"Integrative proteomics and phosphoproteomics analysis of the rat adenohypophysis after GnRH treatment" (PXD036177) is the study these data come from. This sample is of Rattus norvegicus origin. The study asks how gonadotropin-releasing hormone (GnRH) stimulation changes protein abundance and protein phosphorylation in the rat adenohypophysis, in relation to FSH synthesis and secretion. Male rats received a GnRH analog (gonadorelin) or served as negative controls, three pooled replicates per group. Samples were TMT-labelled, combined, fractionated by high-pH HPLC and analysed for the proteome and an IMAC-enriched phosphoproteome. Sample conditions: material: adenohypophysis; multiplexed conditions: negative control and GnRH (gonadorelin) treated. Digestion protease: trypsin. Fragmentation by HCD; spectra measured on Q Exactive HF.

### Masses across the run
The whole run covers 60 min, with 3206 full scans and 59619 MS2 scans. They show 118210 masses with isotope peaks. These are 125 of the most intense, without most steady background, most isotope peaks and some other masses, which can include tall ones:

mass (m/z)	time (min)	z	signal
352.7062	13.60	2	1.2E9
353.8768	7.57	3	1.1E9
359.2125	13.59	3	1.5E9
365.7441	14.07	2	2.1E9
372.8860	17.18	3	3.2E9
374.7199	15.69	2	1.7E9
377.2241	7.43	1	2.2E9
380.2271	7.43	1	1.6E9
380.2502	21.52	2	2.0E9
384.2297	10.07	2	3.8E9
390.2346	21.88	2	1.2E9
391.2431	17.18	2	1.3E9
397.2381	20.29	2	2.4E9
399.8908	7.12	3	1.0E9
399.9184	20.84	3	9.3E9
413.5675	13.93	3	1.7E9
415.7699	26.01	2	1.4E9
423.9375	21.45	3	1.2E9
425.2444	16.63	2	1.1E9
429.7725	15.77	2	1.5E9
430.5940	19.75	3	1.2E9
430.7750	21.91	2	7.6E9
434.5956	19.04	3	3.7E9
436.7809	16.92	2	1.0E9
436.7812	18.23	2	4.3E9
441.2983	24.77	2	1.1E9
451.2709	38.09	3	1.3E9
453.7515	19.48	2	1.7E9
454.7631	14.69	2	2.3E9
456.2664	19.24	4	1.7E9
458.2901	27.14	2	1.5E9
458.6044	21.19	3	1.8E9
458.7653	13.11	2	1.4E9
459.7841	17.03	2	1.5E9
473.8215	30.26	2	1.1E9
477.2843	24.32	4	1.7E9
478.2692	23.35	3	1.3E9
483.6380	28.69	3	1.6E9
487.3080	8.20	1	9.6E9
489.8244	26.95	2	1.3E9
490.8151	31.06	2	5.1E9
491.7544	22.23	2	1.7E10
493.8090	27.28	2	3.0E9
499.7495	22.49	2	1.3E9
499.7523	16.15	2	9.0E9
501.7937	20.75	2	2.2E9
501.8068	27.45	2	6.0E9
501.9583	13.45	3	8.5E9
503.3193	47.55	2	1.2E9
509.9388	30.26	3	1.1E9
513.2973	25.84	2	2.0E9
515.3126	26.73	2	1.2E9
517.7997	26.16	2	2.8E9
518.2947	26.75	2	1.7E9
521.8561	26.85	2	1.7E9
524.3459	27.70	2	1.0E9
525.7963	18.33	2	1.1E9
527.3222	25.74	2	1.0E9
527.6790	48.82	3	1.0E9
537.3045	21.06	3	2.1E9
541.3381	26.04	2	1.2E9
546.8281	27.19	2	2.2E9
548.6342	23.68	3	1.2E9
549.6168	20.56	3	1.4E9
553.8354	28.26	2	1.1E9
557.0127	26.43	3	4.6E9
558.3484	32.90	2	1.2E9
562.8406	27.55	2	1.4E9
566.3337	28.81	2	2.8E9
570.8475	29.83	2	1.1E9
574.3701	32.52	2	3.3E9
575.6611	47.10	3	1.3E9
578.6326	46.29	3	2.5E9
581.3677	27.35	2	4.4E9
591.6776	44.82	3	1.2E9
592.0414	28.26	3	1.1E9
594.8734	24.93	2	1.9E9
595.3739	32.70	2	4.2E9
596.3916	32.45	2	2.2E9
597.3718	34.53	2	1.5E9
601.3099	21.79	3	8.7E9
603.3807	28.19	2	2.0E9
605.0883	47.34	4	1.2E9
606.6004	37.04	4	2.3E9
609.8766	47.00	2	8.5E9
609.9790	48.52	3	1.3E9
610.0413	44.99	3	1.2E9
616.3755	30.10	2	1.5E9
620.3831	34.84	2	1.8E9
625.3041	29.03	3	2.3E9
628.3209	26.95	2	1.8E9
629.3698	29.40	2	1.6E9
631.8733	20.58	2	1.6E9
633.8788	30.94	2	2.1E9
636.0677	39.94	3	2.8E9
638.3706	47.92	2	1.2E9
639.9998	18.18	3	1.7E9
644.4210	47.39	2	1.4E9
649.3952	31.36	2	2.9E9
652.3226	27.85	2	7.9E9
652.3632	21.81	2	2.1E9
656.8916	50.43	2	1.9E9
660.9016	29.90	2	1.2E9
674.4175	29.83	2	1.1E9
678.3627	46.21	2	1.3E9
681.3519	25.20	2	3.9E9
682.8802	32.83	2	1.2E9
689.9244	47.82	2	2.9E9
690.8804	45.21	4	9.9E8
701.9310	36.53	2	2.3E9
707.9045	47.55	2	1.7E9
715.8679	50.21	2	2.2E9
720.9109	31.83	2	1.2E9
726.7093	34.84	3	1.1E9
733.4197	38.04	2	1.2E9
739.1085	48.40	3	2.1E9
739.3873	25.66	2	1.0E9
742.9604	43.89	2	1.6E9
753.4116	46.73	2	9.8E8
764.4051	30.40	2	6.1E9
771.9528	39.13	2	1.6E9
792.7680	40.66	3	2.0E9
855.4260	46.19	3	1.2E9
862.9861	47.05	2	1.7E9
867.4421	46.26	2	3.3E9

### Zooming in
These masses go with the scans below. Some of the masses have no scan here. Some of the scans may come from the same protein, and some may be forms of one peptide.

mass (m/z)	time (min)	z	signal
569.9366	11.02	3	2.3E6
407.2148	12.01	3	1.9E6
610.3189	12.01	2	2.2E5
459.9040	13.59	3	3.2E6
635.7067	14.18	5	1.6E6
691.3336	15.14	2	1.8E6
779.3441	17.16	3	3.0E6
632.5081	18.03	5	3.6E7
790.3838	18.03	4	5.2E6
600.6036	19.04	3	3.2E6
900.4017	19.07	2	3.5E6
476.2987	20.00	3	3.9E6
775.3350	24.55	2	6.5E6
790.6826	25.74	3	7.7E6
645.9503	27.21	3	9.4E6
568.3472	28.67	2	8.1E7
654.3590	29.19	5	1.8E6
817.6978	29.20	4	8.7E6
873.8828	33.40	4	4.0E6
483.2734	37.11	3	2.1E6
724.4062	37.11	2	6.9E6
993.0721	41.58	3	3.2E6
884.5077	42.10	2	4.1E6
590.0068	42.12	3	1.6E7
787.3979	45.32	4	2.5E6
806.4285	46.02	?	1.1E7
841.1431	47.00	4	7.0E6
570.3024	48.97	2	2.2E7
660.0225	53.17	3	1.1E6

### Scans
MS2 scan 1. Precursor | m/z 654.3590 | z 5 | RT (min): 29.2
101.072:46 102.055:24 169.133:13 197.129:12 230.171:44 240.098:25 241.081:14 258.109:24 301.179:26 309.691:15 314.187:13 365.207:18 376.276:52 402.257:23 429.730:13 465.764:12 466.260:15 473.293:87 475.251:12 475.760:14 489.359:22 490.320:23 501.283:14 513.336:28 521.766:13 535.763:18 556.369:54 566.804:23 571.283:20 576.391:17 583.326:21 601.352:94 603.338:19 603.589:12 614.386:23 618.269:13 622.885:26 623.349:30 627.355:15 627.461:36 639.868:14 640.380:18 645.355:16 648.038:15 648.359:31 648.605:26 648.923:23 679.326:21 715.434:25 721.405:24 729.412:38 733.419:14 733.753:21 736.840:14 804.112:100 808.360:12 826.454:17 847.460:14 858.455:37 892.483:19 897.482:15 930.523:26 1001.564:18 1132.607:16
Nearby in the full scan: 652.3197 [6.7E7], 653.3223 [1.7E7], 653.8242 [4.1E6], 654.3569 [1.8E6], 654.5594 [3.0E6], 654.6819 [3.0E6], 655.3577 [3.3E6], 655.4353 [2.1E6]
Proposed peptides:
1. [TMT6plex]-ATAQQEPDGK[TMT6plex]PASSPVIMASQTTHK[TMT6plex], probability 99%
Annotated peaks: 804.112 is y19(3+), 601.352 is b4, 473.293 is b3, 376.276 is y1, 101.072 is imm(Q), 230.171 is cleaved tag, 729.412 is b5, 858.455 is b6, 623.349 is y9(2+), 513.336 is y2, 930.523 is y6, 715.434 is y4, 240.098 is internal-QE-H2O, 102.055 is imm(E), 258.109 is internal-QE, 721.405 is y11(2+), 614.386 is y3, 402.257 is b2, 566.804 is y8(2+), 733.753 is y17(3+) 13C, 892.483 is y15(2+), 1001.564 is y7, 1132.607 is y8, 733.419 is y17(3+), 501.283 is y7(2+), 169.133 is internal-PV-CO, 197.129 is internal-PV, 465.764 is y6(2+)

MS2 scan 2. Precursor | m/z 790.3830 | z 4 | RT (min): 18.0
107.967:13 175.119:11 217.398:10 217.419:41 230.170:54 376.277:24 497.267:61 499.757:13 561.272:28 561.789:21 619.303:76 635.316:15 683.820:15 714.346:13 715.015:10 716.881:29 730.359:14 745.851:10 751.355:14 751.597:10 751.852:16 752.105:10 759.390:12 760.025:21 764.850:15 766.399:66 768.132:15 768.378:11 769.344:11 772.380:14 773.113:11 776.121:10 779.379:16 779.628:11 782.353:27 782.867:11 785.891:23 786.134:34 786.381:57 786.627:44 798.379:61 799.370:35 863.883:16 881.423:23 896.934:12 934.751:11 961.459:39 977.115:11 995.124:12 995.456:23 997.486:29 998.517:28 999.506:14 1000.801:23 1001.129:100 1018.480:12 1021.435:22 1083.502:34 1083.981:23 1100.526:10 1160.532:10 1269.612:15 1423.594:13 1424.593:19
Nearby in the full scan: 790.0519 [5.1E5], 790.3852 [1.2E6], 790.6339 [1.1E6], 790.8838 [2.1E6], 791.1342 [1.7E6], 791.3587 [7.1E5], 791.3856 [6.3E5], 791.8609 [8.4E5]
Proposed peptides:
1. [TMT6plex]-MC[Carbamidomethyl]K[TMT6plex]DEDEC[Carbamidomethyl]AEGK[TMT6plex]HDC[Carbamidomethyl]TEK[TMT6plex], probability 99%
Annotated peaks: 619.303 is b6(2+), 766.399 is y4, 798.379 is b14(3+), 497.267 is b4(2+), 786.381 is precursor-NH3(4+) 13C, 230.170 is cleaved tag, 786.627 is precursor-NH3(4+) 13C2, 961.459 is y12(2+), 799.370 is b9(2+), 786.134 is precursor-NH3(4+), 1083.502 is y14(2+), 716.881 is y8(2+), 376.277 is y1, 785.891 is precursor-H2O(4+), 881.423 is y5, 760.025 is b13(3+), 561.789 is b5(2+), 863.883 is b10(2+), 683.820 is b7(2+), 714.346 is b12(3+), 896.934 is y11(2+), 1018.480 is y6

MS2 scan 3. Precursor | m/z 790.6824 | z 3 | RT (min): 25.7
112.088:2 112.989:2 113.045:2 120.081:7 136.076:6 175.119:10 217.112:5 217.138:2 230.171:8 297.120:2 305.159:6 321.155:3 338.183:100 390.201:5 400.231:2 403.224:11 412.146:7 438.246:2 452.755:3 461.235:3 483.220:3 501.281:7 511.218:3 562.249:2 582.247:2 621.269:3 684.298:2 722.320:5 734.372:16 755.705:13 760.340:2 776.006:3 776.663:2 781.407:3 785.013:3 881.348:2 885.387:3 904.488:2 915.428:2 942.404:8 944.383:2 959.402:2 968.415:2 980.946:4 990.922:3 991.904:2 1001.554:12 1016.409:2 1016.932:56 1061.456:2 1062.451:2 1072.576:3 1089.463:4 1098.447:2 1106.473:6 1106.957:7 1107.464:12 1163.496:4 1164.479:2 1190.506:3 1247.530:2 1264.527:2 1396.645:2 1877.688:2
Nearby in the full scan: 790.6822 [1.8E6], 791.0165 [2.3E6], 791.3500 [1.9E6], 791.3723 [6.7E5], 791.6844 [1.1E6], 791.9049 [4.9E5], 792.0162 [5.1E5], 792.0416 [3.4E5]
Proposed peptides:
1. [TMT6plex]-C[Carbamidomethyl]AC[Carbamidomethyl]TYGFTGPQC[Carbamidomethyl]ERDYR, probability 99%
Annotated peaks: 338.183 is y2, 1016.932 is b15(2+), 175.119 is y1, 230.171 is cleaved tag, 942.404 is b6, 120.081 is imm(F), 136.076 is imm(Y), 1106.473 is y8-NH3, 305.159 is y4(2+), 722.320 is b4, 390.201 is b1, 1089.463 is b7, 1163.496 is y9-NH3, 321.155 is y2-NH3, 885.387 is b5, 785.013 is precursor-NH3(3+), 621.269 is b3, 990.922 is y16(2+), 461.235 is b2, 1190.506 is b8, 112.088 is imm(R-NH3), 582.247 is y9-NH3(2+), 1264.527 is y10-NH3, 1247.530 is b9, 1098.447 is b16(2+), 881.348 is y6-NH3, 959.402 is b14(2+), 562.249 is y8(2+)

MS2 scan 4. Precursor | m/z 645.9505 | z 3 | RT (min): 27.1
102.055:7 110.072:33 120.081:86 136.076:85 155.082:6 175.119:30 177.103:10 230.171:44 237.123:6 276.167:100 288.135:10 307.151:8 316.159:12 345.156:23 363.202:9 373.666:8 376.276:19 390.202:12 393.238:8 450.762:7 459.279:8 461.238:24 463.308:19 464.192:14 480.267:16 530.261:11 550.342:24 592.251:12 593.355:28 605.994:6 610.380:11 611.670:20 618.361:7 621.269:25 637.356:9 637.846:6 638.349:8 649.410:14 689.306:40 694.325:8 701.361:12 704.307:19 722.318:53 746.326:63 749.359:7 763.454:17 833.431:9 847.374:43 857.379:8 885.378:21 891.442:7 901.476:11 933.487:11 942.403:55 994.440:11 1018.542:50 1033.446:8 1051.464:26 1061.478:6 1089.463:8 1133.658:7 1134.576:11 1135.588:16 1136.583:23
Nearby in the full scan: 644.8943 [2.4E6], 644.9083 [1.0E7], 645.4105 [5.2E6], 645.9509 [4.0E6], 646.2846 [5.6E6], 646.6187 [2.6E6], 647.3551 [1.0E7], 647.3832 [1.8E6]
Relative to scan 3, the neutral mass is about 434.20 Da lighter. The peaks in common include that scan's b1, b2, b3, b4, b5, b6, b7 and y1. Shifted by that mass, divided by the ion's charge: scan 3's y8(2+) to 345.156 (y5(2+) here).
Proposed peptides:
1. [TMT6plex]-C[Carbamidomethyl]AC[Carbamidomethyl]TYGFTGPQC[Carbamidomethyl]ER, probability 99%
Annotated peaks: 120.081 is imm(F), 136.076 is imm(Y), 746.326 is y6, 942.403 is b6, 722.318 is b4, 230.171 is cleaved tag, 847.374 is y7, 689.306 is y5, 175.119 is y1, 1051.464 is y9, 621.269 is b3, 461.238 is b2, 345.156 is y5(2+), 885.378 is b5, 704.307 is b4-H2O, 464.192 is y3, 592.251 is y4, 390.202 is b1, 994.440 is y8, 694.325 is a4, 1033.446 is y9-H2O, 373.666 is y6(2+), 1089.463 is b7, 102.055 is imm(E), 155.082 is internal-GP, 1061.478 is a7

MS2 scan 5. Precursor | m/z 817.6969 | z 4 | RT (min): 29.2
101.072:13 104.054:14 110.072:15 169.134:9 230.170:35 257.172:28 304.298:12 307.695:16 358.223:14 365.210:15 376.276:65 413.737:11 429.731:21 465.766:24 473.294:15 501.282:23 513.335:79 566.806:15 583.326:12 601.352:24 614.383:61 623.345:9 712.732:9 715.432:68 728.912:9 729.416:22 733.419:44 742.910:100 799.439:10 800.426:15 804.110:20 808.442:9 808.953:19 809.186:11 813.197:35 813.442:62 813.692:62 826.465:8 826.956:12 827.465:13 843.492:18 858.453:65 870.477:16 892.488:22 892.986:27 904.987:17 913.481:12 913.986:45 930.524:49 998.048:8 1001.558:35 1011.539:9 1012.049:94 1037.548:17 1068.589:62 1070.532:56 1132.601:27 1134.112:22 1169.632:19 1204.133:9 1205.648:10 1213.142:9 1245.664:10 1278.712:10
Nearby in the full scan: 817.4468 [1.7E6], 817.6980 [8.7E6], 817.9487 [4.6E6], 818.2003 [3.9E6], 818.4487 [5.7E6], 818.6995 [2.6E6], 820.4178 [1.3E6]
The same neutral mass as scan 1, in a different charge state and at about the same time. The peaks in common include that scan's y7, y7(2+), y8, y8(2+), y9(2+), y15(2+), y17(3+) and y19(3+).
Proposed peptides:
1. [TMT6plex]-ATAQQEPDGK[TMT6plex]PASSPVIMASQTTHK[TMT6plex], probability 99%
Annotated peaks: 742.910 is b10(2+), 1012.049 is b16(2+), 513.335 is y2, 715.432 is y4, 858.453 is b6, 376.276 is y1, 813.442 is precursor-NH3(4+), 1068.589 is b17(2+), 813.692 is precursor-NH3(4+) 13C, 614.383 is y3, 1070.532 is b8, 930.524 is y6, 913.986 is b14(2+), 733.419 is y17(3+), 813.197 is precursor-H2O(4+), 230.170 is cleaved tag, 1001.558 is y7, 257.172 is y2(2+), 1132.601 is y8, 892.986 is y15(2+) 13C, 465.766 is y6(2+), 601.352 is b4, 501.282 is y7(2+), 1134.112 is b18(2+), 729.416 is b5, 892.488 is y15(2+), 804.110 is y19(3+), 1169.632 is b19(2+), 843.492 is y5, 904.987 is b14-H2O(2+), 870.477 is b13(2+), 307.695 is y3(2+), 473.294 is b3, 110.072 is imm(H), 566.806 is y8(2+), 358.223 is y4(2+), 104.054 is imm(M), 101.072 is imm(Q), 827.465 is b12(2+) 13C, 826.956 is b12(2+), 413.737 is y5-NH3(2+), 799.439 is y13-H2O(2+), 1213.142 is b20(2+), 623.345 is y9(2+), 1204.133 is b20-H2O(2+), 808.442 is y13(2+), 826.465 is y5-NH3

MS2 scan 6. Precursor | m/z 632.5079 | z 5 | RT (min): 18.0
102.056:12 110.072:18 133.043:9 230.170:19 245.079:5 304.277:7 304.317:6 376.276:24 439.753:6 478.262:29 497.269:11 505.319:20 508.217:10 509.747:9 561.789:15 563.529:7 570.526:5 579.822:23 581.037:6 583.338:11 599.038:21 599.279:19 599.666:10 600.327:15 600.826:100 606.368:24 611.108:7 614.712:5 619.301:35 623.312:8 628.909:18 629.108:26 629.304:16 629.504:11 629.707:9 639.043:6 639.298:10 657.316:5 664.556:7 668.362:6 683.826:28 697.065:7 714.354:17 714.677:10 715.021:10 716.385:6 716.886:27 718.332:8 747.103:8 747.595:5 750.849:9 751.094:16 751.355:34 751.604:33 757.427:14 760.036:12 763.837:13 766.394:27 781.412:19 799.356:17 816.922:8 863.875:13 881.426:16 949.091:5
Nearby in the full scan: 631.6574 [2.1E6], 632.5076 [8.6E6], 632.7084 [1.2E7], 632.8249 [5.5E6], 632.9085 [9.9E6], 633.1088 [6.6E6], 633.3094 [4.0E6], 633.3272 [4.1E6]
The same neutral mass as scan 2, at another charge and at about the same time. Recurring here: that scan's b9(2+), b10(2+), b12(3+), b13(3+), y1, y4, y5 and y8(2+).
Proposed peptides:
1. [TMT6plex]-MC[Carbamidomethyl]K[TMT6plex]DEDEC[Carbamidomethyl]AEGK[TMT6plex]HDC[Carbamidomethyl]TEK[TMT6plex], probability 99%
Annotated peaks: 619.301 is b6(2+), 478.262 is y8(3+), 683.826 is b7(2+), 716.886 is y8(2+), 766.394 is y4, 629.108 is precursor-NH3(5+), 606.368 is y3, 376.276 is y1, 505.319 is y2, 230.170 is cleaved tag, 781.412 is y9(2+), 110.072 is imm(H), 628.909 is precursor-H2O(5+), 714.354 is b12(3+), 799.356 is b9(2+), 881.426 is y5, 629.304 is precursor-NH3(5+) 13C, 561.789 is b5(2+), 863.875 is b10(2+), 763.837 is b8(2+), 760.036 is b13(3+), 102.056 is imm(E), 497.269 is b4(2+), 629.504 is precursor-NH3(5+) 13C2, 629.707 is precursor-NH3(5+) 13C3, 133.043 is imm(C(cam)), 509.747 is y6(2+), 816.922 is y10(2+), 439.753 is b3(2+), 245.079 is internal-DE

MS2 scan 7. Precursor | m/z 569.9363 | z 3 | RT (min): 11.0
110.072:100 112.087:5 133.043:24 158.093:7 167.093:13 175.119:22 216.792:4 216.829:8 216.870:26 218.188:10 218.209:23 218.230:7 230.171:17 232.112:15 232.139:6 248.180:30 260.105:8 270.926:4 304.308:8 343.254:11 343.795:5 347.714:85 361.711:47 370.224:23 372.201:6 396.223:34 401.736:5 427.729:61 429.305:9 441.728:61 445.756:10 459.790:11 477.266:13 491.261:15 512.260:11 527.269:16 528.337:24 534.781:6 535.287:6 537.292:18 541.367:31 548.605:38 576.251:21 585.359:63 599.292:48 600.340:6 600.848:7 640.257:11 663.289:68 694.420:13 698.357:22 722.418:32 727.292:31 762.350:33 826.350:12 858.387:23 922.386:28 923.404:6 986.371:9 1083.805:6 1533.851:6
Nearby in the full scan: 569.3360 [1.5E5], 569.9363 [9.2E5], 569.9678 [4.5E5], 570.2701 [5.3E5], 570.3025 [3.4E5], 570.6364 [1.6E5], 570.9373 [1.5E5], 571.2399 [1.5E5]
Proposed peptides:
1. [TMT6plex]-IGQGHC[Carbamidomethyl]VSGM[Oxidation]GM[Oxidation]GR, probability 99%
Annotated peaks: 110.072 is imm(H), 663.289 is y7-CH4SO, 585.359 is b4, 441.728 is b6(2+), 361.711 is b5(2+), 548.605 is precursor-CH4SO(3+), 722.418 is b5, 727.292 is y7, 922.386 is y9-CH4SO, 133.043 is imm(C(cam)), 528.337 is b3, 175.119 is y1, 230.171 is cleaved tag, 491.261 is b7(2+), 694.420 is a5, 826.350 is y8, 343.254 is b1, 640.257 is y6, 986.371 is y9, 158.093 is y1-NH3, 232.139 is y2, 535.287 is b8(2+) 13C, 372.201 is y4-CH4SO, 534.781 is b8(2+), 112.087 is imm(R-NH3)

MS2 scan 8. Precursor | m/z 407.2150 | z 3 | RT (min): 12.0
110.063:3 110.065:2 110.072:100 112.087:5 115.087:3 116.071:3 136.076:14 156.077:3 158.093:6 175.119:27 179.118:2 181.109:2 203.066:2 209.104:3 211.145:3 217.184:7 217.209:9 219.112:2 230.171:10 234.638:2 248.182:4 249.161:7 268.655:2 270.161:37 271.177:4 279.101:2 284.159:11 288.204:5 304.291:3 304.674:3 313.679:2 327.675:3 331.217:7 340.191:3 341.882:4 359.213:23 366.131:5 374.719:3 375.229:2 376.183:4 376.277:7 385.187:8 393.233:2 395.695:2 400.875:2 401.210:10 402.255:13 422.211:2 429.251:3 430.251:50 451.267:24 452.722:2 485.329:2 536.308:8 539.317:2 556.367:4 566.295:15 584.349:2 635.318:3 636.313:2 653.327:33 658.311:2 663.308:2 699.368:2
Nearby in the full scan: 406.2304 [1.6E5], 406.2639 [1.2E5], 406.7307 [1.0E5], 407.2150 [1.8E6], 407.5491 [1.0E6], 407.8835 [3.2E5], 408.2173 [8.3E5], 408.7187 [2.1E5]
Proposed peptides:
1. [TMT6plex]-EAHSDYIR, probability 99%
Annotated peaks: 110.072 is imm(H), 430.251 is b2, 653.327 is y5, 175.119 is y1, 451.267 is y3, 359.213 is b1, 566.295 is y4, 136.076 is imm(Y), 402.255 is a2, 284.159 is b3(2+), 230.171 is cleaved tag, 401.210 is precursor-H2O(3+), 385.187 is b5(2+), 331.217 is a1, 158.093 is y1-NH3, 288.204 is y2, 112.087 is imm(R-NH3), 366.131 is internal-SDY, 376.183 is b5-H2O(2+), 271.177 is y2-NH3, 327.675 is b4(2+), 635.318 is y5-H2O, 209.104 is internal-AH, 539.317 is a3, 203.066 is internal-SD, 422.211 is y7-H2O(2+), 181.109 is internal-AH-CO, 395.695 is y6(2+)

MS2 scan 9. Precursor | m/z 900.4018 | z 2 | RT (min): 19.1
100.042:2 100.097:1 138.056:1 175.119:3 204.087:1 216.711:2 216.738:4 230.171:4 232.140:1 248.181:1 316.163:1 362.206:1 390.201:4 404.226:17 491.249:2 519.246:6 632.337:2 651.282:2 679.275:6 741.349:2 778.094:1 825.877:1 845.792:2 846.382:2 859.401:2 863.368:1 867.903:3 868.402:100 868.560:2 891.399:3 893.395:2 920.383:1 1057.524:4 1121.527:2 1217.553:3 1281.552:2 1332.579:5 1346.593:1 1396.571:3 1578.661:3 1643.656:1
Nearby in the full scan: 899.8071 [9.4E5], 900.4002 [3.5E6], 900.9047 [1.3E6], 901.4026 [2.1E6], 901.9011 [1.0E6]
Proposed peptides:
1. [TMT6plex]-C[Carbamidomethyl]EC[Carbamidomethyl]PSGM[Oxidation]TLDATGR, probability 99%
Annotated peaks: 868.402 is precursor-CH4SO(2+), 404.226 is y4, 679.275 is b3, 519.246 is b2, 1332.579 is b10-CH4SO, 230.171 is cleaved tag, 390.201 is b1, 1057.524 is y11-CH4SO, 175.119 is y1, 891.399 is precursor-H2O(2+), 1217.553 is y12-CH4SO, 1396.571 is b10, 651.282 is a3, 1281.552 is b9, 1121.527 is y11, 491.249 is a2, 632.337 is y6, 316.163 is y3-NH3, 863.368 is b5, 362.206 is a1, 920.383 is b6, 232.140 is y2

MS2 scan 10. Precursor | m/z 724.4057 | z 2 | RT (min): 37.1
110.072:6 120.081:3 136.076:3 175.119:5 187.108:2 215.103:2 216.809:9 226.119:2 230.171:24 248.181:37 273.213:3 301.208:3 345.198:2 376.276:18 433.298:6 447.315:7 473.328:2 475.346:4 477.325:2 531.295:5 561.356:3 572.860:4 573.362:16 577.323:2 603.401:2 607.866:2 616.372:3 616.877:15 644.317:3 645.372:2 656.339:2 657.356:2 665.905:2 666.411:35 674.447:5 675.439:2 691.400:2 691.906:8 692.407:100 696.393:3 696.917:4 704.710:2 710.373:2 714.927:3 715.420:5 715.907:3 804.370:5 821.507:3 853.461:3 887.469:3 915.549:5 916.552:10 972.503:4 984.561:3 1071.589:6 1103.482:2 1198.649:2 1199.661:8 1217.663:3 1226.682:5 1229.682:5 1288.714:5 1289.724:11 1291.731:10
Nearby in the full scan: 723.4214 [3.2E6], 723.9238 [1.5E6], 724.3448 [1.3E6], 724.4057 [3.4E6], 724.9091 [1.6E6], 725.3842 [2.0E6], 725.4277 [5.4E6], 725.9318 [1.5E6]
Proposed peptides:
1. [TMT6plex]-M[Oxidation]SYFLQGK[TMT6plex], probability 90%
Annotated peaks: 692.407 is precursor-CH4SO(2+), 230.171 is cleaved tag, 376.276 is y1, 1071.589 is y7, 433.298 is y2, 674.447 is y4, 136.076 is imm(Y), 821.507 is y5, 561.356 is y3, 887.469 is b5, 984.561 is y6, 120.081 is imm(F), 710.373 is b4-CH4SO

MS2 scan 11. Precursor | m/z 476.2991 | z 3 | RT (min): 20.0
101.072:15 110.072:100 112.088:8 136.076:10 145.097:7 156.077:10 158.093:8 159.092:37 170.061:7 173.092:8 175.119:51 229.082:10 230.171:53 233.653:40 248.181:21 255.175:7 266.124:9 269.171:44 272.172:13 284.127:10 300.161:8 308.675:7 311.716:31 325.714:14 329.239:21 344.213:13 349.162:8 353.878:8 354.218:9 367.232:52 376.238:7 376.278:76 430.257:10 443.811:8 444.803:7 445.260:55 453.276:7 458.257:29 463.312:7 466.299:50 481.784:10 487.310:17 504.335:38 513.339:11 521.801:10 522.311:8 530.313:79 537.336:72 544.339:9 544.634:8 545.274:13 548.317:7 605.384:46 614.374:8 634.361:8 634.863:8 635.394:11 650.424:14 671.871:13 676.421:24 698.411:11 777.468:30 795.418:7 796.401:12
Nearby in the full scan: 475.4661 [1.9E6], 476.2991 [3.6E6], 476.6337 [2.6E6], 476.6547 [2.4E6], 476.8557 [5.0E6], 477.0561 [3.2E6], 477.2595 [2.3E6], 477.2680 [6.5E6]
Proposed peptides:
1. [TMT6plex]-VHAITATQK[TMT6plex], probability 99%
Annotated peaks: 110.072 is imm(H), 376.278 is y1, 537.336 is b3, 230.171 is cleaved tag, 367.232 is b5-H2O(2+), 466.299 is b2, 605.384 is y3, 269.171 is b3(2+), 233.653 is b2(2+), 504.335 is y2, 777.468 is y5, 676.421 is y4, 329.239 is b1, 487.310 is y2-NH3, 101.072 is imm(Q), 650.424 is b4, 325.714 is b4(2+), 173.092 is internal-TA, 453.276 is b7-H2O(2+), 376.238 is b5(2+), 145.097 is internal-TA-CO

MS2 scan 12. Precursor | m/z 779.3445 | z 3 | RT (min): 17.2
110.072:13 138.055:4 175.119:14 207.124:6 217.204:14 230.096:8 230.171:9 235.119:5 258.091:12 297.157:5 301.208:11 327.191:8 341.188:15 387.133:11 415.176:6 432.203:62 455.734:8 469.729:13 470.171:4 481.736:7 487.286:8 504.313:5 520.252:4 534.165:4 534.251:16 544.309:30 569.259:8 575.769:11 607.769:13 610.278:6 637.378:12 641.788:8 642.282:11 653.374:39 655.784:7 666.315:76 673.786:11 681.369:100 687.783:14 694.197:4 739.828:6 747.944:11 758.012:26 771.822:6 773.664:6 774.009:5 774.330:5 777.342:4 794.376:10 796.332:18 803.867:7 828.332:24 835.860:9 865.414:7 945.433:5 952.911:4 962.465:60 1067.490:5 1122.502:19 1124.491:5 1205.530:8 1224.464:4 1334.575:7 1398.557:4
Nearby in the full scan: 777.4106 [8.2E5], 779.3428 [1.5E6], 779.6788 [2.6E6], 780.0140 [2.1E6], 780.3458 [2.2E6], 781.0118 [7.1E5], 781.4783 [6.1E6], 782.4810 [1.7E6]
Proposed peptides:
1. [TMT6plex]-AWGHPC[Carbamidomethyl]EM[Oxidation]C[Carbamidomethyl]PAQPHPC[Carbamidomethyl]R, probability 99%
Annotated peaks: 681.369 is b4, 666.315 is y5, 432.203 is y3, 962.465 is y8, 653.374 is a4, 544.309 is b3, 758.012 is precursor-CH4SO(3+), 828.332 is y13(2+), 1122.502 is y9, 796.332 is y13-CH4SO(2+), 534.251 is b7(2+), 341.188 is b4(2+), 687.783 is b9(2+), 175.119 is y1, 469.729 is b6(2+), 607.769 is b8(2+), 110.072 is imm(H), 258.091 is internal-PC[Carbamidomethyl], 387.133 is internal-PC[Carbamidomethyl]E, 301.208 is b1, 794.376 is y6, 230.171 is cleaved tag, 835.860 is b12(2+), 487.286 is b2, 1205.530 is y10-CH4SO, 569.259 is y4, 230.096 is internal-PC[Carbamidomethyl]-CO, 481.736 is y8(2+), 865.414 is y7, 1334.575 is y11-CH4SO, 415.176 is y3-NH3, 771.822 is b11(2+), 207.124 is internal-HP-CO, 773.664 is precursor-NH3(3+), 945.433 is y8-NH3, 1067.490 is b7, 297.157 is internal-PAQ, 235.119 is internal-HP, 694.197 is internal-PC[Carbamidomethyl]EM[Oxidation]C[Carbamidomethyl], 777.342 is y6-NH3, 952.911 is b14(2+)

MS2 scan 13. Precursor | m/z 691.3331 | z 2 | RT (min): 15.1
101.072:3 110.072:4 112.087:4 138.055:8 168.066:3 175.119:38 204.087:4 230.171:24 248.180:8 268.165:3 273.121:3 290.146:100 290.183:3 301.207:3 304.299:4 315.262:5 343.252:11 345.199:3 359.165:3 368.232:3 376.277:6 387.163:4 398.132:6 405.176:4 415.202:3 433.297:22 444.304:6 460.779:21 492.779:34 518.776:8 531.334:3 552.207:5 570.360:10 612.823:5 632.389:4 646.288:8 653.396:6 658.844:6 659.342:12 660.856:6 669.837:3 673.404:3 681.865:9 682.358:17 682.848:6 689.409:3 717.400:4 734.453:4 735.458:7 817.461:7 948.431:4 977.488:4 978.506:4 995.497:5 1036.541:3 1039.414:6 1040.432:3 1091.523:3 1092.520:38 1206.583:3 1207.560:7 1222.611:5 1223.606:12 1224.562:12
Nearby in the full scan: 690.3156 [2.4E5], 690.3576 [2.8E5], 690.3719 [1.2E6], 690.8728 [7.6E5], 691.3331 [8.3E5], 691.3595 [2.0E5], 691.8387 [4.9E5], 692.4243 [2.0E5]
Proposed peptides:
1. [TMT6plex]-LTSTGQC[Carbamidomethyl]N[Deamidated]DR, probability 99%
Annotated peaks: 290.146 is y2, 1092.520 is b8, 175.119 is y1, 230.171 is cleaved tag, 343.252 is b1, 1207.560 is b9, 817.461 is b6, 1039.414 is y9, 444.304 is b2, 315.262 is a1, 387.163 is y3-H2O, 405.176 is y3, 977.488 is b7, 632.389 is b4, 112.087 is imm(R-NH3), 689.409 is b5, 273.121 is y2-NH3, 531.334 is b3, 101.072 is imm(Q)

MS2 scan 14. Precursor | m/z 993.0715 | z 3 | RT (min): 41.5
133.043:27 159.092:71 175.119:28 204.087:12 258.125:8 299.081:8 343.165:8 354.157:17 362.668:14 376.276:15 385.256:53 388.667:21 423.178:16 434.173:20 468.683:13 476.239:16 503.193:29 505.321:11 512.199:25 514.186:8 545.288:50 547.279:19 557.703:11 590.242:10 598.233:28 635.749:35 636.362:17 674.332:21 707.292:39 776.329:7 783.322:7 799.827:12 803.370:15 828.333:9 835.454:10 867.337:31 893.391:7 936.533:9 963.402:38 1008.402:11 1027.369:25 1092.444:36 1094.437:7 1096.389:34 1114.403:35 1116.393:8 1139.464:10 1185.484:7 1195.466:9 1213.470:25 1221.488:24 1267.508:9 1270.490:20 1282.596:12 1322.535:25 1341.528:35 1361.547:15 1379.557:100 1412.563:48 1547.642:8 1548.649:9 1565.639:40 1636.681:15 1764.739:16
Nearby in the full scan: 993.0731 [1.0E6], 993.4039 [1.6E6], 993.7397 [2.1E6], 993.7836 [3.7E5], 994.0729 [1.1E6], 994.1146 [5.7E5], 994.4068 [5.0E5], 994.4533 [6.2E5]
Proposed peptides:
1. [TMT6plex]-MDAC[Carbamidomethyl]C[Carbamidomethyl]C[Carbamidomethyl]SVGAAWGTEEC[Carbamidomethyl]EEC[Carbamidomethyl]PLR, probability 99%
Annotated peaks: 1379.557 is y11, 159.092 is imm(W), 385.256 is y3, 545.288 is y4, 1412.563 is b11, 1565.639 is y12, 963.402 is y7, 1092.444 is y8, 1341.528 is b10, 1114.403 is b7, 1096.389 is b7-H2O, 867.337 is b5, 175.119 is y1, 133.043 is imm(C(cam)), 1322.535 is y10, 1027.369 is b6, 1213.470 is b8, 1221.488 is y9, 674.332 is y5, 1270.490 is b9, 547.279 is b3, 476.239 is b2, 1764.739 is y15, 1636.681 is y13, 1361.547 is y11-H2O, 803.370 is y6, 1548.649 is y12-H2O 13C, 1195.466 is b8-H2O, 258.125 is internal-AW, 1547.642 is y12-H2O, 783.322 is y12(2+)

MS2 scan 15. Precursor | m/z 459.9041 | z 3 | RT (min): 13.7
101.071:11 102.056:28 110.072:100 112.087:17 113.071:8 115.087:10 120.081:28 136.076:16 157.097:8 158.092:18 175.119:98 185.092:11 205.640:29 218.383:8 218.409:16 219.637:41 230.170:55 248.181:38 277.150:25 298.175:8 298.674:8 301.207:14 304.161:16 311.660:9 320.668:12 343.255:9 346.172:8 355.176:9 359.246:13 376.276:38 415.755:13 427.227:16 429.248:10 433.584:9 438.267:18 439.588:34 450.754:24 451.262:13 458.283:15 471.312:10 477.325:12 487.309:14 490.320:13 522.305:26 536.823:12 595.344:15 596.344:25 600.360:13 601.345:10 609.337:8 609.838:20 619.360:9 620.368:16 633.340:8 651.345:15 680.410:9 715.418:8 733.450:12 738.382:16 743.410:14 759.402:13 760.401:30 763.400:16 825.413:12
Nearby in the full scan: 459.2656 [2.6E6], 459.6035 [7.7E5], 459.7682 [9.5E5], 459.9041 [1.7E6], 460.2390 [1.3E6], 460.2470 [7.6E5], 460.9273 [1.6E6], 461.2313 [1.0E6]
Proposed peptides:
1. [TMT6plex]-AHDSSEYAIR, probability 99%
Annotated peaks: 110.072 is imm(H), 175.119 is y1, 230.170 is cleaved tag, 219.637 is b2(2+), 102.056 is imm(E), 522.305 is y4, 277.150 is b3(2+), 438.267 is b2, 158.092 is y1-NH3, 112.087 is imm(R-NH3), 136.076 is imm(Y), 738.382 is y6, 651.345 is y5, 301.207 is b1, 320.668 is b4(2+), 825.413 is y7, 355.176 is b5-H2O(2+), 311.660 is b4-H2O(2+), 633.340 is y5-H2O

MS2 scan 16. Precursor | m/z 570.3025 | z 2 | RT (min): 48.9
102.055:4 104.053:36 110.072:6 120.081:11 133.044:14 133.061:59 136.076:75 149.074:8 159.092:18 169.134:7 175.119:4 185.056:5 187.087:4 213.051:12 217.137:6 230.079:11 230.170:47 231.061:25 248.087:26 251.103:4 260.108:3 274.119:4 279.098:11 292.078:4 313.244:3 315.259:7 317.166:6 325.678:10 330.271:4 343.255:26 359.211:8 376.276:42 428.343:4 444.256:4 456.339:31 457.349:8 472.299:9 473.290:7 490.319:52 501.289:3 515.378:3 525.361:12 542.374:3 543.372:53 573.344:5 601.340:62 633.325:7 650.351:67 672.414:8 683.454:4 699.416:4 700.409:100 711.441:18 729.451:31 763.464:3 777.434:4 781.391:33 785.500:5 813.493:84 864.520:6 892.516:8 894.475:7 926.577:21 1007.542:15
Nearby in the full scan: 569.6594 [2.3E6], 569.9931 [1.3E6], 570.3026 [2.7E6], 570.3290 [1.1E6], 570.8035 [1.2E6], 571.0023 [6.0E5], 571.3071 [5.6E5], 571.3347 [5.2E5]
Proposed peptides:
1. [TMT6plex]-LISWYDN, probability 99%
Annotated peaks: 136.076 is imm(Y), 133.061 is y1, 543.372 is b3, 230.170 is cleaved tag, 456.339 is b2, 729.451 is b4, 343.255 is b1, 248.087 is y2, 231.061 is y2-NH3, 711.441 is b4-H2O, 159.092 is imm(W), 1007.542 is b6, 525.361 is b3-H2O, 230.079 is y2-H2O, 892.516 is b5, 315.259 is a1, 864.520 is a5, 428.343 is a2, 515.378 is a3

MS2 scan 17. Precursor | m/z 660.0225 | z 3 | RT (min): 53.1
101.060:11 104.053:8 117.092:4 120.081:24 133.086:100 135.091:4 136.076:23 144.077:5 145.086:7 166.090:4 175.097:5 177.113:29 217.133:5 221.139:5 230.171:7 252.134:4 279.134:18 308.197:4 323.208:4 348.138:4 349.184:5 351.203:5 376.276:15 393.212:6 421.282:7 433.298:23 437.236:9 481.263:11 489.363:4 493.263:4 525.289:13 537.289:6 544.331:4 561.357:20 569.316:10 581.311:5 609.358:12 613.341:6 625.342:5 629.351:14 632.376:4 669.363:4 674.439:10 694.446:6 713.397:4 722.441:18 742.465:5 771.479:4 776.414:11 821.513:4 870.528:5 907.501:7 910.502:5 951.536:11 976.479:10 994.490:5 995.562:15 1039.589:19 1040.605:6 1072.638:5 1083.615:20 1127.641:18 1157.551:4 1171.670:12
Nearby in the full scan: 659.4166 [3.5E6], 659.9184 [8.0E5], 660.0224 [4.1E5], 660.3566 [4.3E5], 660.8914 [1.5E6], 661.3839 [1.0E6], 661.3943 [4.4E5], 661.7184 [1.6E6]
Against scan 10, this peptide measures about 530.25 Da heavier. Recurring here: scan 10's y1, y2, y3, y4 and y5.
Proposed peptides:
1. [TMT6plex]-N[Deamidated]NVAFMSYFLQGK[TMT6plex], probability 65%
2. [TMT6plex]-NN[Deamidated]VAFMSYFLQGK[TMT6plex], probability 35%
The fragments leave the site open.
Annotated peaks for the first candidate: 120.081 is imm(F), 136.076 is imm(Y), 433.298 is y2, 561.357 is y3, 376.276 is y1, 629.351 is b4, 776.414 is b5, 674.439 is y4, 976.479 is b7-H2O, 104.053 is imm(M), 230.171 is cleaved tag, 994.490 is b7, 544.331 is y3-NH3, 821.513 is y5, 1157.551 is b8

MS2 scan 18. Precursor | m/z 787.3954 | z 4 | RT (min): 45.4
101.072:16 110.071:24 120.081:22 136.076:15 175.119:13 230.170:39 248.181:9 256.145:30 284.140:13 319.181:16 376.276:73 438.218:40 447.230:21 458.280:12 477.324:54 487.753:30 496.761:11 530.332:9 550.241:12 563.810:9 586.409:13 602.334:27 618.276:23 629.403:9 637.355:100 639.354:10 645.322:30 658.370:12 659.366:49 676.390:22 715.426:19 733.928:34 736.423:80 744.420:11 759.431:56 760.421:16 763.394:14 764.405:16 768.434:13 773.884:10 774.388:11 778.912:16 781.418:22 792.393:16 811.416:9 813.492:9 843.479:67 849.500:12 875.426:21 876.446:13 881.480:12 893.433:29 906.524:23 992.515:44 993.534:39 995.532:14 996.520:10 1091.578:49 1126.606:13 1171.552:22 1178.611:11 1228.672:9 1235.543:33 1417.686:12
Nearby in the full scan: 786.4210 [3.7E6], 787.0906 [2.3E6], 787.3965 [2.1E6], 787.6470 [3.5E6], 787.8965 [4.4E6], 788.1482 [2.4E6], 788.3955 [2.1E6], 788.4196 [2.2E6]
Proposed peptides:
1. [TMT6plex]-TGPC[Carbamidomethyl]FTVVSNQM[Oxidation]C[Carbamidomethyl]QGQLSGIVC[Carbamidomethyl]TK[TMT6plex], probability 99%
Annotated peaks: 637.355 is y3, 736.423 is y4, 376.276 is y1, 477.324 is y2, 1091.578 is b8, 992.515 is b7, 230.170 is cleaved tag, 645.322 is b4, 893.433 is b6, 906.524 is y6, 120.081 is imm(F), 875.426 is b6-H2O, 319.181 is y3(2+), 101.072 is imm(Q), 792.393 is b5, 849.500 is y5, 774.388 is b5-H2O, 1178.611 is b9
Likely interfering peptide: [TMT6plex]-GLSDLQPWPEQM[Oxidation]AIAC[Carbamidomethyl]GSR, 3+, precursor 787.73. Ions: 175.119 is y1, 550.241 is y5, 602.334 is b4, 843.479 is b6, 1126.606 is b8

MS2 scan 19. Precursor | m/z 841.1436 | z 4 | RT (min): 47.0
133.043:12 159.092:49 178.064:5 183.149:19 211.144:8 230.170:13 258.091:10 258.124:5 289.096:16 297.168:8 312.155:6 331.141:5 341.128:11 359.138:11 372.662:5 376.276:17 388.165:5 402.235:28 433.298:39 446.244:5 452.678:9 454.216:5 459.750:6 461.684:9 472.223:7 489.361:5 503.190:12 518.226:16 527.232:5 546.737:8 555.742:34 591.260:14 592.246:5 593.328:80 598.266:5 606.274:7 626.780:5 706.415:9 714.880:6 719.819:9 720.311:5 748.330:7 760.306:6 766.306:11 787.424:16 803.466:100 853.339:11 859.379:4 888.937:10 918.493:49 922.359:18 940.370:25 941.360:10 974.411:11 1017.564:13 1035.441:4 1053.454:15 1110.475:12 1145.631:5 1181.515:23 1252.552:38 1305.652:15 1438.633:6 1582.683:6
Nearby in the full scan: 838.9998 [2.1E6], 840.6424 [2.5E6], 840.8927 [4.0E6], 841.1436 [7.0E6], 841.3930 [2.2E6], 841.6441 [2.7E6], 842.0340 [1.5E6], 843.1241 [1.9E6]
Proposed peptides:
1. [TMT6plex]-SEC[Carbamidomethyl]C[Carbamidomethyl]SSLGAAWGSPC[Carbamidomethyl]TIC[Carbamidomethyl]QVDPIC[Carbamidomethyl]GK[TMT6plex] at M+3, probability 99%
Annotated peaks: 803.466 is y5, 593.328 is y3, 918.493 is y6, 159.092 is imm(W), 433.298 is y2, 1252.552 is b10, 402.235 is y5(2+), 940.370 is b6, 1181.515 is b9, 183.149 is internal-PI-CO, 922.359 is b6-H2O, 376.276 is y1, 289.096 is internal-C[Carbamidomethyl]Q, 1305.652 is y9, 1053.454 is b7, 230.170 is cleaved tag, 1017.564 is y7, 503.190 is internal-C[Carbamidomethyl]QVD, 1110.475 is b8, 133.043 is imm(C(cam)), 359.138 is internal-PC[Carbamidomethyl]T, 341.128 is internal-PC[Carbamidomethyl]T-H2O, 853.339 is b5, 766.306 is b4, 258.091 is internal-PC[Carbamidomethyl], 888.937 is y13(2+), 706.415 is y4, 211.144 is internal-PI, 297.168 is y3(2+), 606.274 is b3, 472.223 is internal-PC[Carbamidomethyl]TI, 1582.683 is b13, 312.155 is internal-VDP, 459.750 is y6(2+), 1438.633 is b11, 388.165 is internal-C[Carbamidomethyl]QV, 446.244 is b2, 331.141 is internal-WGS, 258.124 is internal-AW, 1035.441 is b7-H2O

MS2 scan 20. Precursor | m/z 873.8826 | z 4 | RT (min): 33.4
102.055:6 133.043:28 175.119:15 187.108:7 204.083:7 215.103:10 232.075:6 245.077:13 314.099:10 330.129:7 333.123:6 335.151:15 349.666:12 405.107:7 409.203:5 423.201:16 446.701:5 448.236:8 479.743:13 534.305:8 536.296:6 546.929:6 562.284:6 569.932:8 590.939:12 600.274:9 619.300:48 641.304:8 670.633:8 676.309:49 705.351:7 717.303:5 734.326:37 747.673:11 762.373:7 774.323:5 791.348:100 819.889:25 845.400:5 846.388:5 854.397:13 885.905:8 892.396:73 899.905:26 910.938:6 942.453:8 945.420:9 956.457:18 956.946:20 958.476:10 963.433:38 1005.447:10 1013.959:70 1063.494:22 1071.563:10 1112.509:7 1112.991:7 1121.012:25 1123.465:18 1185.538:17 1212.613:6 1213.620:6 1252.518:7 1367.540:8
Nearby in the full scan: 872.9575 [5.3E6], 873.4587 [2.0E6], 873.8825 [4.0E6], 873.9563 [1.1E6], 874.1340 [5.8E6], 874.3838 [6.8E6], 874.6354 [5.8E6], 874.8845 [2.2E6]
Proposed peptides:
1. [TMT6plex]-C[Carbamidomethyl]NHGFILSHNNDC[Carbamidomethyl]IDVDEC[Carbamidomethyl]ATGN[Deamidated]GNLC[Carbamidomethyl]R, probability 98%
Annotated peaks: 791.348 is y7, 892.396 is y8, 1013.959 is b15(2+), 676.309 is b15(3+), 619.300 is y5, 963.433 is y9, 734.326 is y6, 133.043 is imm(C(cam)), 899.905 is b13(2+), 1121.012 is b17(2+), 819.889 is b12(2+), 1063.494 is b16(2+), 1123.465 is y10, 1185.538 is b18(2+), 423.201 is b5(2+), 175.119 is y1, 335.151 is y2, 479.743 is b6(2+), 245.077 is internal-DE, 349.666 is b4(2+), 747.673 is b17(3+), 215.103 is internal-DV, 1005.447 is b15-NH3(2+), 1071.563 is b7, 958.476 is b6, 600.274 is b13(3+), 945.420 is y9-H2O, 1367.540 is y12, 641.304 is b3, 448.236 is y3, 1252.518 is y11, 705.351 is b10(2+), 405.107 is internal-DEC[Carbamidomethyl], 330.129 is internal-DVD, 762.373 is b11(2+), 187.108 is internal-DV-CO, 102.055 is imm(E), 546.929 is b12(3+), 232.075 is internal-C[Carbamidomethyl]A, 333.123 is internal-C[Carbamidomethyl]AT, 845.400 is b5, 717.303 is y6-NH3, 774.323 is y7-NH3, 446.701 is y8(2+)

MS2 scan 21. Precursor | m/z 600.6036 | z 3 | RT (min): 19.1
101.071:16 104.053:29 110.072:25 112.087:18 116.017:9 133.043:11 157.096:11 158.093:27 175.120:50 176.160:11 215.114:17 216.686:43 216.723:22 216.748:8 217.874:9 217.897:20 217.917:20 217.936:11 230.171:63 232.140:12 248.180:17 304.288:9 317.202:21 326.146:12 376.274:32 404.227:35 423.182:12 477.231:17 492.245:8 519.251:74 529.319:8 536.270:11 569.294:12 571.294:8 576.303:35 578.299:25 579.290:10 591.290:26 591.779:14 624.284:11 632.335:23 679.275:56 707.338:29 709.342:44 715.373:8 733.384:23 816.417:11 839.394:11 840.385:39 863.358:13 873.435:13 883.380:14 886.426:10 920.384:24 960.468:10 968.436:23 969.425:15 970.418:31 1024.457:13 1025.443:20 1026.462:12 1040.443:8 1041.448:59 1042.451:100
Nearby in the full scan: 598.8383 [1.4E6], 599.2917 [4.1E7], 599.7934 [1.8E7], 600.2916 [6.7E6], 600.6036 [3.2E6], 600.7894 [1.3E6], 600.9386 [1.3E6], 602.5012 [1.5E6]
Same neutral mass as scan 9, in a different charge state and at about the same time. Shared peaks include that scan's b2, b3, b5, b6, y1, y2, y4 and y6.
Proposed peptides:
1. [TMT6plex]-C[Carbamidomethyl]EC[Carbamidomethyl]PSGM[Oxidation]TLDATGR, probability 99%
Annotated peaks: 519.251 is b2, 230.171 is cleaved tag, 679.275 is b3, 175.120 is y1, 404.227 is y4, 104.053 is imm(M), 158.093 is y1-NH3, 920.384 is b6, 733.384 is y7, 632.335 is y6, 112.087 is imm(R-NH3), 215.114 is y2-NH3, 863.358 is b5, 232.140 is y2, 816.417 is y8-CH4SO, 133.043 is imm(C(cam)), 715.373 is y7-H2O

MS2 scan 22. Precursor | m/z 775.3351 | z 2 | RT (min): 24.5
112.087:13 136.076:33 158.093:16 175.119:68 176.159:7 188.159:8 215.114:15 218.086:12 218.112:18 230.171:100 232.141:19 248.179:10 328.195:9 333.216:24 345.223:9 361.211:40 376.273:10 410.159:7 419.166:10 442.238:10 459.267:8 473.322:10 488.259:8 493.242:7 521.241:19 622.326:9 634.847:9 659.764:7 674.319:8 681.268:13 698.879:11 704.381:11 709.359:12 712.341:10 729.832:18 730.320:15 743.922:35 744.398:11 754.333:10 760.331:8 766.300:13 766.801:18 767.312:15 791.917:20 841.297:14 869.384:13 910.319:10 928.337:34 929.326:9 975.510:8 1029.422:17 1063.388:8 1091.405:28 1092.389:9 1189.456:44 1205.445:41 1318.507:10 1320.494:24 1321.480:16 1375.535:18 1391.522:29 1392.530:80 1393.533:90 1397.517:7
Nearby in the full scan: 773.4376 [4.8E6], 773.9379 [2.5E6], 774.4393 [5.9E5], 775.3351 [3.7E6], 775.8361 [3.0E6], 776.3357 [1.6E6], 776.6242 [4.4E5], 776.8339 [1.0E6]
Proposed peptides:
1. [TMT6plex]-MC[Carbamidomethyl]C[Carbamidomethyl]C[Carbamidomethyl]SYNIGR, probability 99%
Annotated peaks: 230.171 is cleaved tag, 175.119 is y1, 1189.456 is y9, 1205.445 is b7, 361.211 is b1, 928.337 is b5, 136.076 is imm(Y), 1091.405 is b6, 333.216 is a1, 232.141 is y2, 521.241 is b2, 1375.535 is b9, 1029.422 is y8, 158.093 is y1-NH3, 215.114 is y2-NH3, 841.297 is b4, 112.087 is imm(R-NH3), 681.268 is b3, 869.384 is y7, 709.359 is y6, 1318.507 is b8, 910.319 is b5-H2O, 442.238 is y4-NH3, 622.326 is y5, 328.195 is y3-NH3, 345.223 is y3, 459.267 is y4, 493.242 is a2

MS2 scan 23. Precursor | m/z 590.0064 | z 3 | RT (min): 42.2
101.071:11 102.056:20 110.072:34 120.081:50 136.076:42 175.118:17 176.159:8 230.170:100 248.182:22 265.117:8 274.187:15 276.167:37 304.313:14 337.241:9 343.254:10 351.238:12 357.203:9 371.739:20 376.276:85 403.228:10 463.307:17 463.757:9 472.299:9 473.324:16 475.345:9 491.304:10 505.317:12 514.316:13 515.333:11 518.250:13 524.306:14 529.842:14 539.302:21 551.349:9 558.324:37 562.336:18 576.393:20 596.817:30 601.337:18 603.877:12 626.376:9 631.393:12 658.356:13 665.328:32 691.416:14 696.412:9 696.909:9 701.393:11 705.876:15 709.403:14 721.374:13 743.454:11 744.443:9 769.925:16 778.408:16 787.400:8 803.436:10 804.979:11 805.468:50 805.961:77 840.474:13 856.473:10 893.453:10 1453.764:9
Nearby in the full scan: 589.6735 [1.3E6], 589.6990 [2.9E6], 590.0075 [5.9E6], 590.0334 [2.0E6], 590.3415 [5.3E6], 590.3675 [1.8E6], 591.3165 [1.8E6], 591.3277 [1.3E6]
Proposed peptides:
1. [TMT6plex]-HALIIYDDLSK[TMT6plex] plus a sodium ion in place of a proton (+21.982 Da), site not determined, probability 90%
Annotated peaks: 230.170 is cleaved tag, 376.276 is y1, 136.076 is imm(Y), 110.072 is imm(H), 596.817 is b8(2+), 539.302 is b7(2+), 576.393 is y3, 463.307 is y2, 691.416 is y4, 701.393 is y10(2+), 551.349 is b3

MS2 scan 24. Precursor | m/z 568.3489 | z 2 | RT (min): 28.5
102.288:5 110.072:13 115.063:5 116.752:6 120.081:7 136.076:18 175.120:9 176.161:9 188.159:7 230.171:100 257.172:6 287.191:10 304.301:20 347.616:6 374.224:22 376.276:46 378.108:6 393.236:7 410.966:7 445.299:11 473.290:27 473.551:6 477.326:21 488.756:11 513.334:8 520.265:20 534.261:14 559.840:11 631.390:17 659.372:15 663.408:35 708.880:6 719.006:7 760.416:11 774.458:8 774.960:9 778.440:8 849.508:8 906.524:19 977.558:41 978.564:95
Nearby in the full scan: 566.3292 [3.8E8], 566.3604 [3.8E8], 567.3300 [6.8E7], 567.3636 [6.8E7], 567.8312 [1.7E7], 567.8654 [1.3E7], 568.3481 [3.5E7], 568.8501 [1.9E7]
Proposed peptides: no peptide assigned

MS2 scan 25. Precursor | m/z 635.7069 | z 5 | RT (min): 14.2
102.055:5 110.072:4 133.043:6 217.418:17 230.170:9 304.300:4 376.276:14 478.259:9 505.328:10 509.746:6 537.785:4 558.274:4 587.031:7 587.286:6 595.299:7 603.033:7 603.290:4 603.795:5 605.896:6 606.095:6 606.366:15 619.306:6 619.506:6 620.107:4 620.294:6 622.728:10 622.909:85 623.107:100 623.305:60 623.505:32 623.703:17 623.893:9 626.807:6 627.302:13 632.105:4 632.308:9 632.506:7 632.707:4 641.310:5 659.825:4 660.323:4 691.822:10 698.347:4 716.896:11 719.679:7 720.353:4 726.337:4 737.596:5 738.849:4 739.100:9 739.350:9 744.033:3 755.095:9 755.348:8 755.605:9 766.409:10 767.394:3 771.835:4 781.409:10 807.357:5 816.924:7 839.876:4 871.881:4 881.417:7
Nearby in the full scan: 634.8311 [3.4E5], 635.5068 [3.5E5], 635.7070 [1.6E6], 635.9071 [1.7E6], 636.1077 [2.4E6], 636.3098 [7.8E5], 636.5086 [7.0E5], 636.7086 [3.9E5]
Against scan 6, the neutral mass is about 15.99 Da heavier. Recurring here: that scan's y3, y4, y5, y6(2+), y8(2+), y8(3+), y9(2+) and y10(2+). Moved by the same mass, divided by the ion's charge: scan 6's b6(2+) to 627.302, b7(2+) to 691.822, b8(2+) to 771.835, b9(2+) to 807.357, b10(2+) to 871.881.
Proposed peptides:
1. [TMT6plex]-M[Oxidation]C[Carbamidomethyl]K[TMT6plex]DEDEC[Carbamidomethyl]AEGK[TMT6plex]HDC[Carbamidomethyl]TEK[TMT6plex], probability 99%
Annotated peaks: 623.107 is precursor-CH4SO(5+) 13C, 622.909 is precursor-CH4SO(5+), 623.305 is precursor-CH4SO(5+) 13C2, 623.505 is precursor-CH4SO(5+) 13C3, 606.366 is y3, 376.276 is y1, 627.302 is b6(2+), 716.896 is y8(2+), 766.409 is y4, 691.822 is b7(2+), 781.409 is y9(2+), 230.170 is cleaved tag, 478.259 is y8(3+), 632.308 is precursor-NH3(5+), 719.679 is b12(3+), 881.417 is y5, 632.506 is precursor-NH3(5+) 13C, 816.924 is y10(2+), 509.746 is y6(2+), 133.043 is imm(C(cam)), 641.310 is y12(3+), 807.357 is b9(2+), 102.055 is imm(E), 632.707 is precursor-NH3(5+) 13C2, 632.105 is precursor-H2O(5+), 871.881 is b10(2+), 110.072 is imm(H), 771.835 is b8(2+)

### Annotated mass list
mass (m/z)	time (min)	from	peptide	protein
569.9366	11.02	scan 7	[TMT6plex]-IGQGHC[Carbamidomethyl]VSGM[Oxidation]GM[Oxidation]GR	Fbn1
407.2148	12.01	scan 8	[TMT6plex]-EAHSDYIR	Copb2
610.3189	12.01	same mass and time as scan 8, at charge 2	[TMT6plex]-EAHSDYIR	Copb2
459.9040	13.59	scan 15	[TMT6plex]-AHDSSEYAIR	Copb2
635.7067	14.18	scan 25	[TMT6plex]-M[Oxidation]C[Carbamidomethyl]K[TMT6plex]DEDEC[Carbamidomethyl]AEGK[TMT6plex]HDC[Carbamidomethyl]TEK[TMT6plex]	Fbn1
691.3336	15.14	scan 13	[TMT6plex]-LTSTGQC[Carbamidomethyl]N[Deamidated]DR	Fbn1
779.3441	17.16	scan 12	[TMT6plex]-AWGHPC[Carbamidomethyl]EM[Oxidation]C[Carbamidomethyl]PAQPHPC[Carbamidomethyl]R	Fbn1
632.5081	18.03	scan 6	[TMT6plex]-MC[Carbamidomethyl]K[TMT6plex]DEDEC[Carbamidomethyl]AEGK[TMT6plex]HDC[Carbamidomethyl]TEK[TMT6plex]	Fbn1
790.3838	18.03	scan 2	[TMT6plex]-MC[Carbamidomethyl]K[TMT6plex]DEDEC[Carbamidomethyl]AEGK[TMT6plex]HDC[Carbamidomethyl]TEK[TMT6plex]	Fbn1
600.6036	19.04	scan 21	[TMT6plex]-C[Carbamidomethyl]EC[Carbamidomethyl]PSGM[Oxidation]TLDATGR	Fbn1
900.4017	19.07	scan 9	[TMT6plex]-C[Carbamidomethyl]EC[Carbamidomethyl]PSGM[Oxidation]TLDATGR	Fbn1
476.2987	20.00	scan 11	[TMT6plex]-VHAITATQK[TMT6plex]	Gapdh
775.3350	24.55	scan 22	[TMT6plex]-MC[Carbamidomethyl]C[Carbamidomethyl]C[Carbamidomethyl]SYNIGR	Fbn1
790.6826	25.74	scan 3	[TMT6plex]-C[Carbamidomethyl]AC[Carbamidomethyl]TYGFTGPQC[Carbamidomethyl]ERDYR	Fbn1
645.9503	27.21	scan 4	[TMT6plex]-C[Carbamidomethyl]AC[Carbamidomethyl]TYGFTGPQC[Carbamidomethyl]ER	Fbn1
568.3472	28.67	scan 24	no label	-
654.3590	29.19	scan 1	[TMT6plex]-ATAQQEPDGK[TMT6plex]PASSPVIMASQTTHK[TMT6plex]	Copb2
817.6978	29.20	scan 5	[TMT6plex]-ATAQQEPDGK[TMT6plex]PASSPVIMASQTTHK[TMT6plex]	Copb2
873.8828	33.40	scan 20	[TMT6plex]-C[Carbamidomethyl]NHGFILSHNNDC[Carbamidomethyl]IDVDEC[Carbamidomethyl]ATGN[Deamidated]GNLC[Carbamidomethyl]R	Fbn1
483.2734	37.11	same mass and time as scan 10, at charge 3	[TMT6plex]-M[Oxidation]SYFLQGK[TMT6plex]	Copb2
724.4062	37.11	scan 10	[TMT6plex]-M[Oxidation]SYFLQGK[TMT6plex]	Copb2
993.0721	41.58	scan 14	[TMT6plex]-MDAC[Carbamidomethyl]C[Carbamidomethyl]C[Carbamidomethyl]SVGAAWGTEEC[Carbamidomethyl]EEC[Carbamidomethyl]PLR	Fbn1
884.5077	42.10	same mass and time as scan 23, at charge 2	[TMT6plex]-HALIIYDDLSK[TMT6plex] plus a sodium ion in place of a proton (+21.982 Da), site not determined	Atp5f1a
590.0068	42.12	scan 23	[TMT6plex]-HALIIYDDLSK[TMT6plex], carrying a sodium ion in place of a proton (+21.982 Da) at an undetermined site	Atp5f1a
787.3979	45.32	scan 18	[TMT6plex]-TGPC[Carbamidomethyl]FTVVSNQM[Oxidation]C[Carbamidomethyl]QGQLSGIVC[Carbamidomethyl]TK[TMT6plex]	Fbn1
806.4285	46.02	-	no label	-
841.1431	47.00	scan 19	[TMT6plex]-SEC[Carbamidomethyl]C[Carbamidomethyl]SSLGAAWGSPC[Carbamidomethyl]TIC[Carbamidomethyl]QVDPIC[Carbamidomethyl]GK[TMT6plex] at M+3	Fbn1
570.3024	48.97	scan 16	[TMT6plex]-LISWYDN	Gapdh
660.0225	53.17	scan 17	[TMT6plex]-N[Deamidated]NVAFMSYFLQGK[TMT6plex] (site uncertain)	Copb2

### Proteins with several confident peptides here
- Scans 1, 5, 8, 10, 15 and 17: 5 peptides of Coatomer subunit beta' (Copb2, O35142). These scans cover residues 96-103, 397-406, 725-737 and 847-871 of its 905 residues.
- Scans 2, 3, 4, 6, 7, 9, 12, 13, 14, 18, 19, 20, 21, 22 and 25: 12 peptides of Fibrillin-1 (Fbn1, A6HPX0). These scans cover residues 166-206, 216-232, 874-899, 936-949, 978-1000, 1719-1728, 1842-1851, 1917-1944, 2245-2262 and 2682-2695 of its 2872 residues.
- Scans 11 and 16: 2 peptides of Glyceraldehyde-3-phosphate dehydrogenase (Gapdh, P04797). These scans cover residues 176-184 and 308-314 of its 333 residues.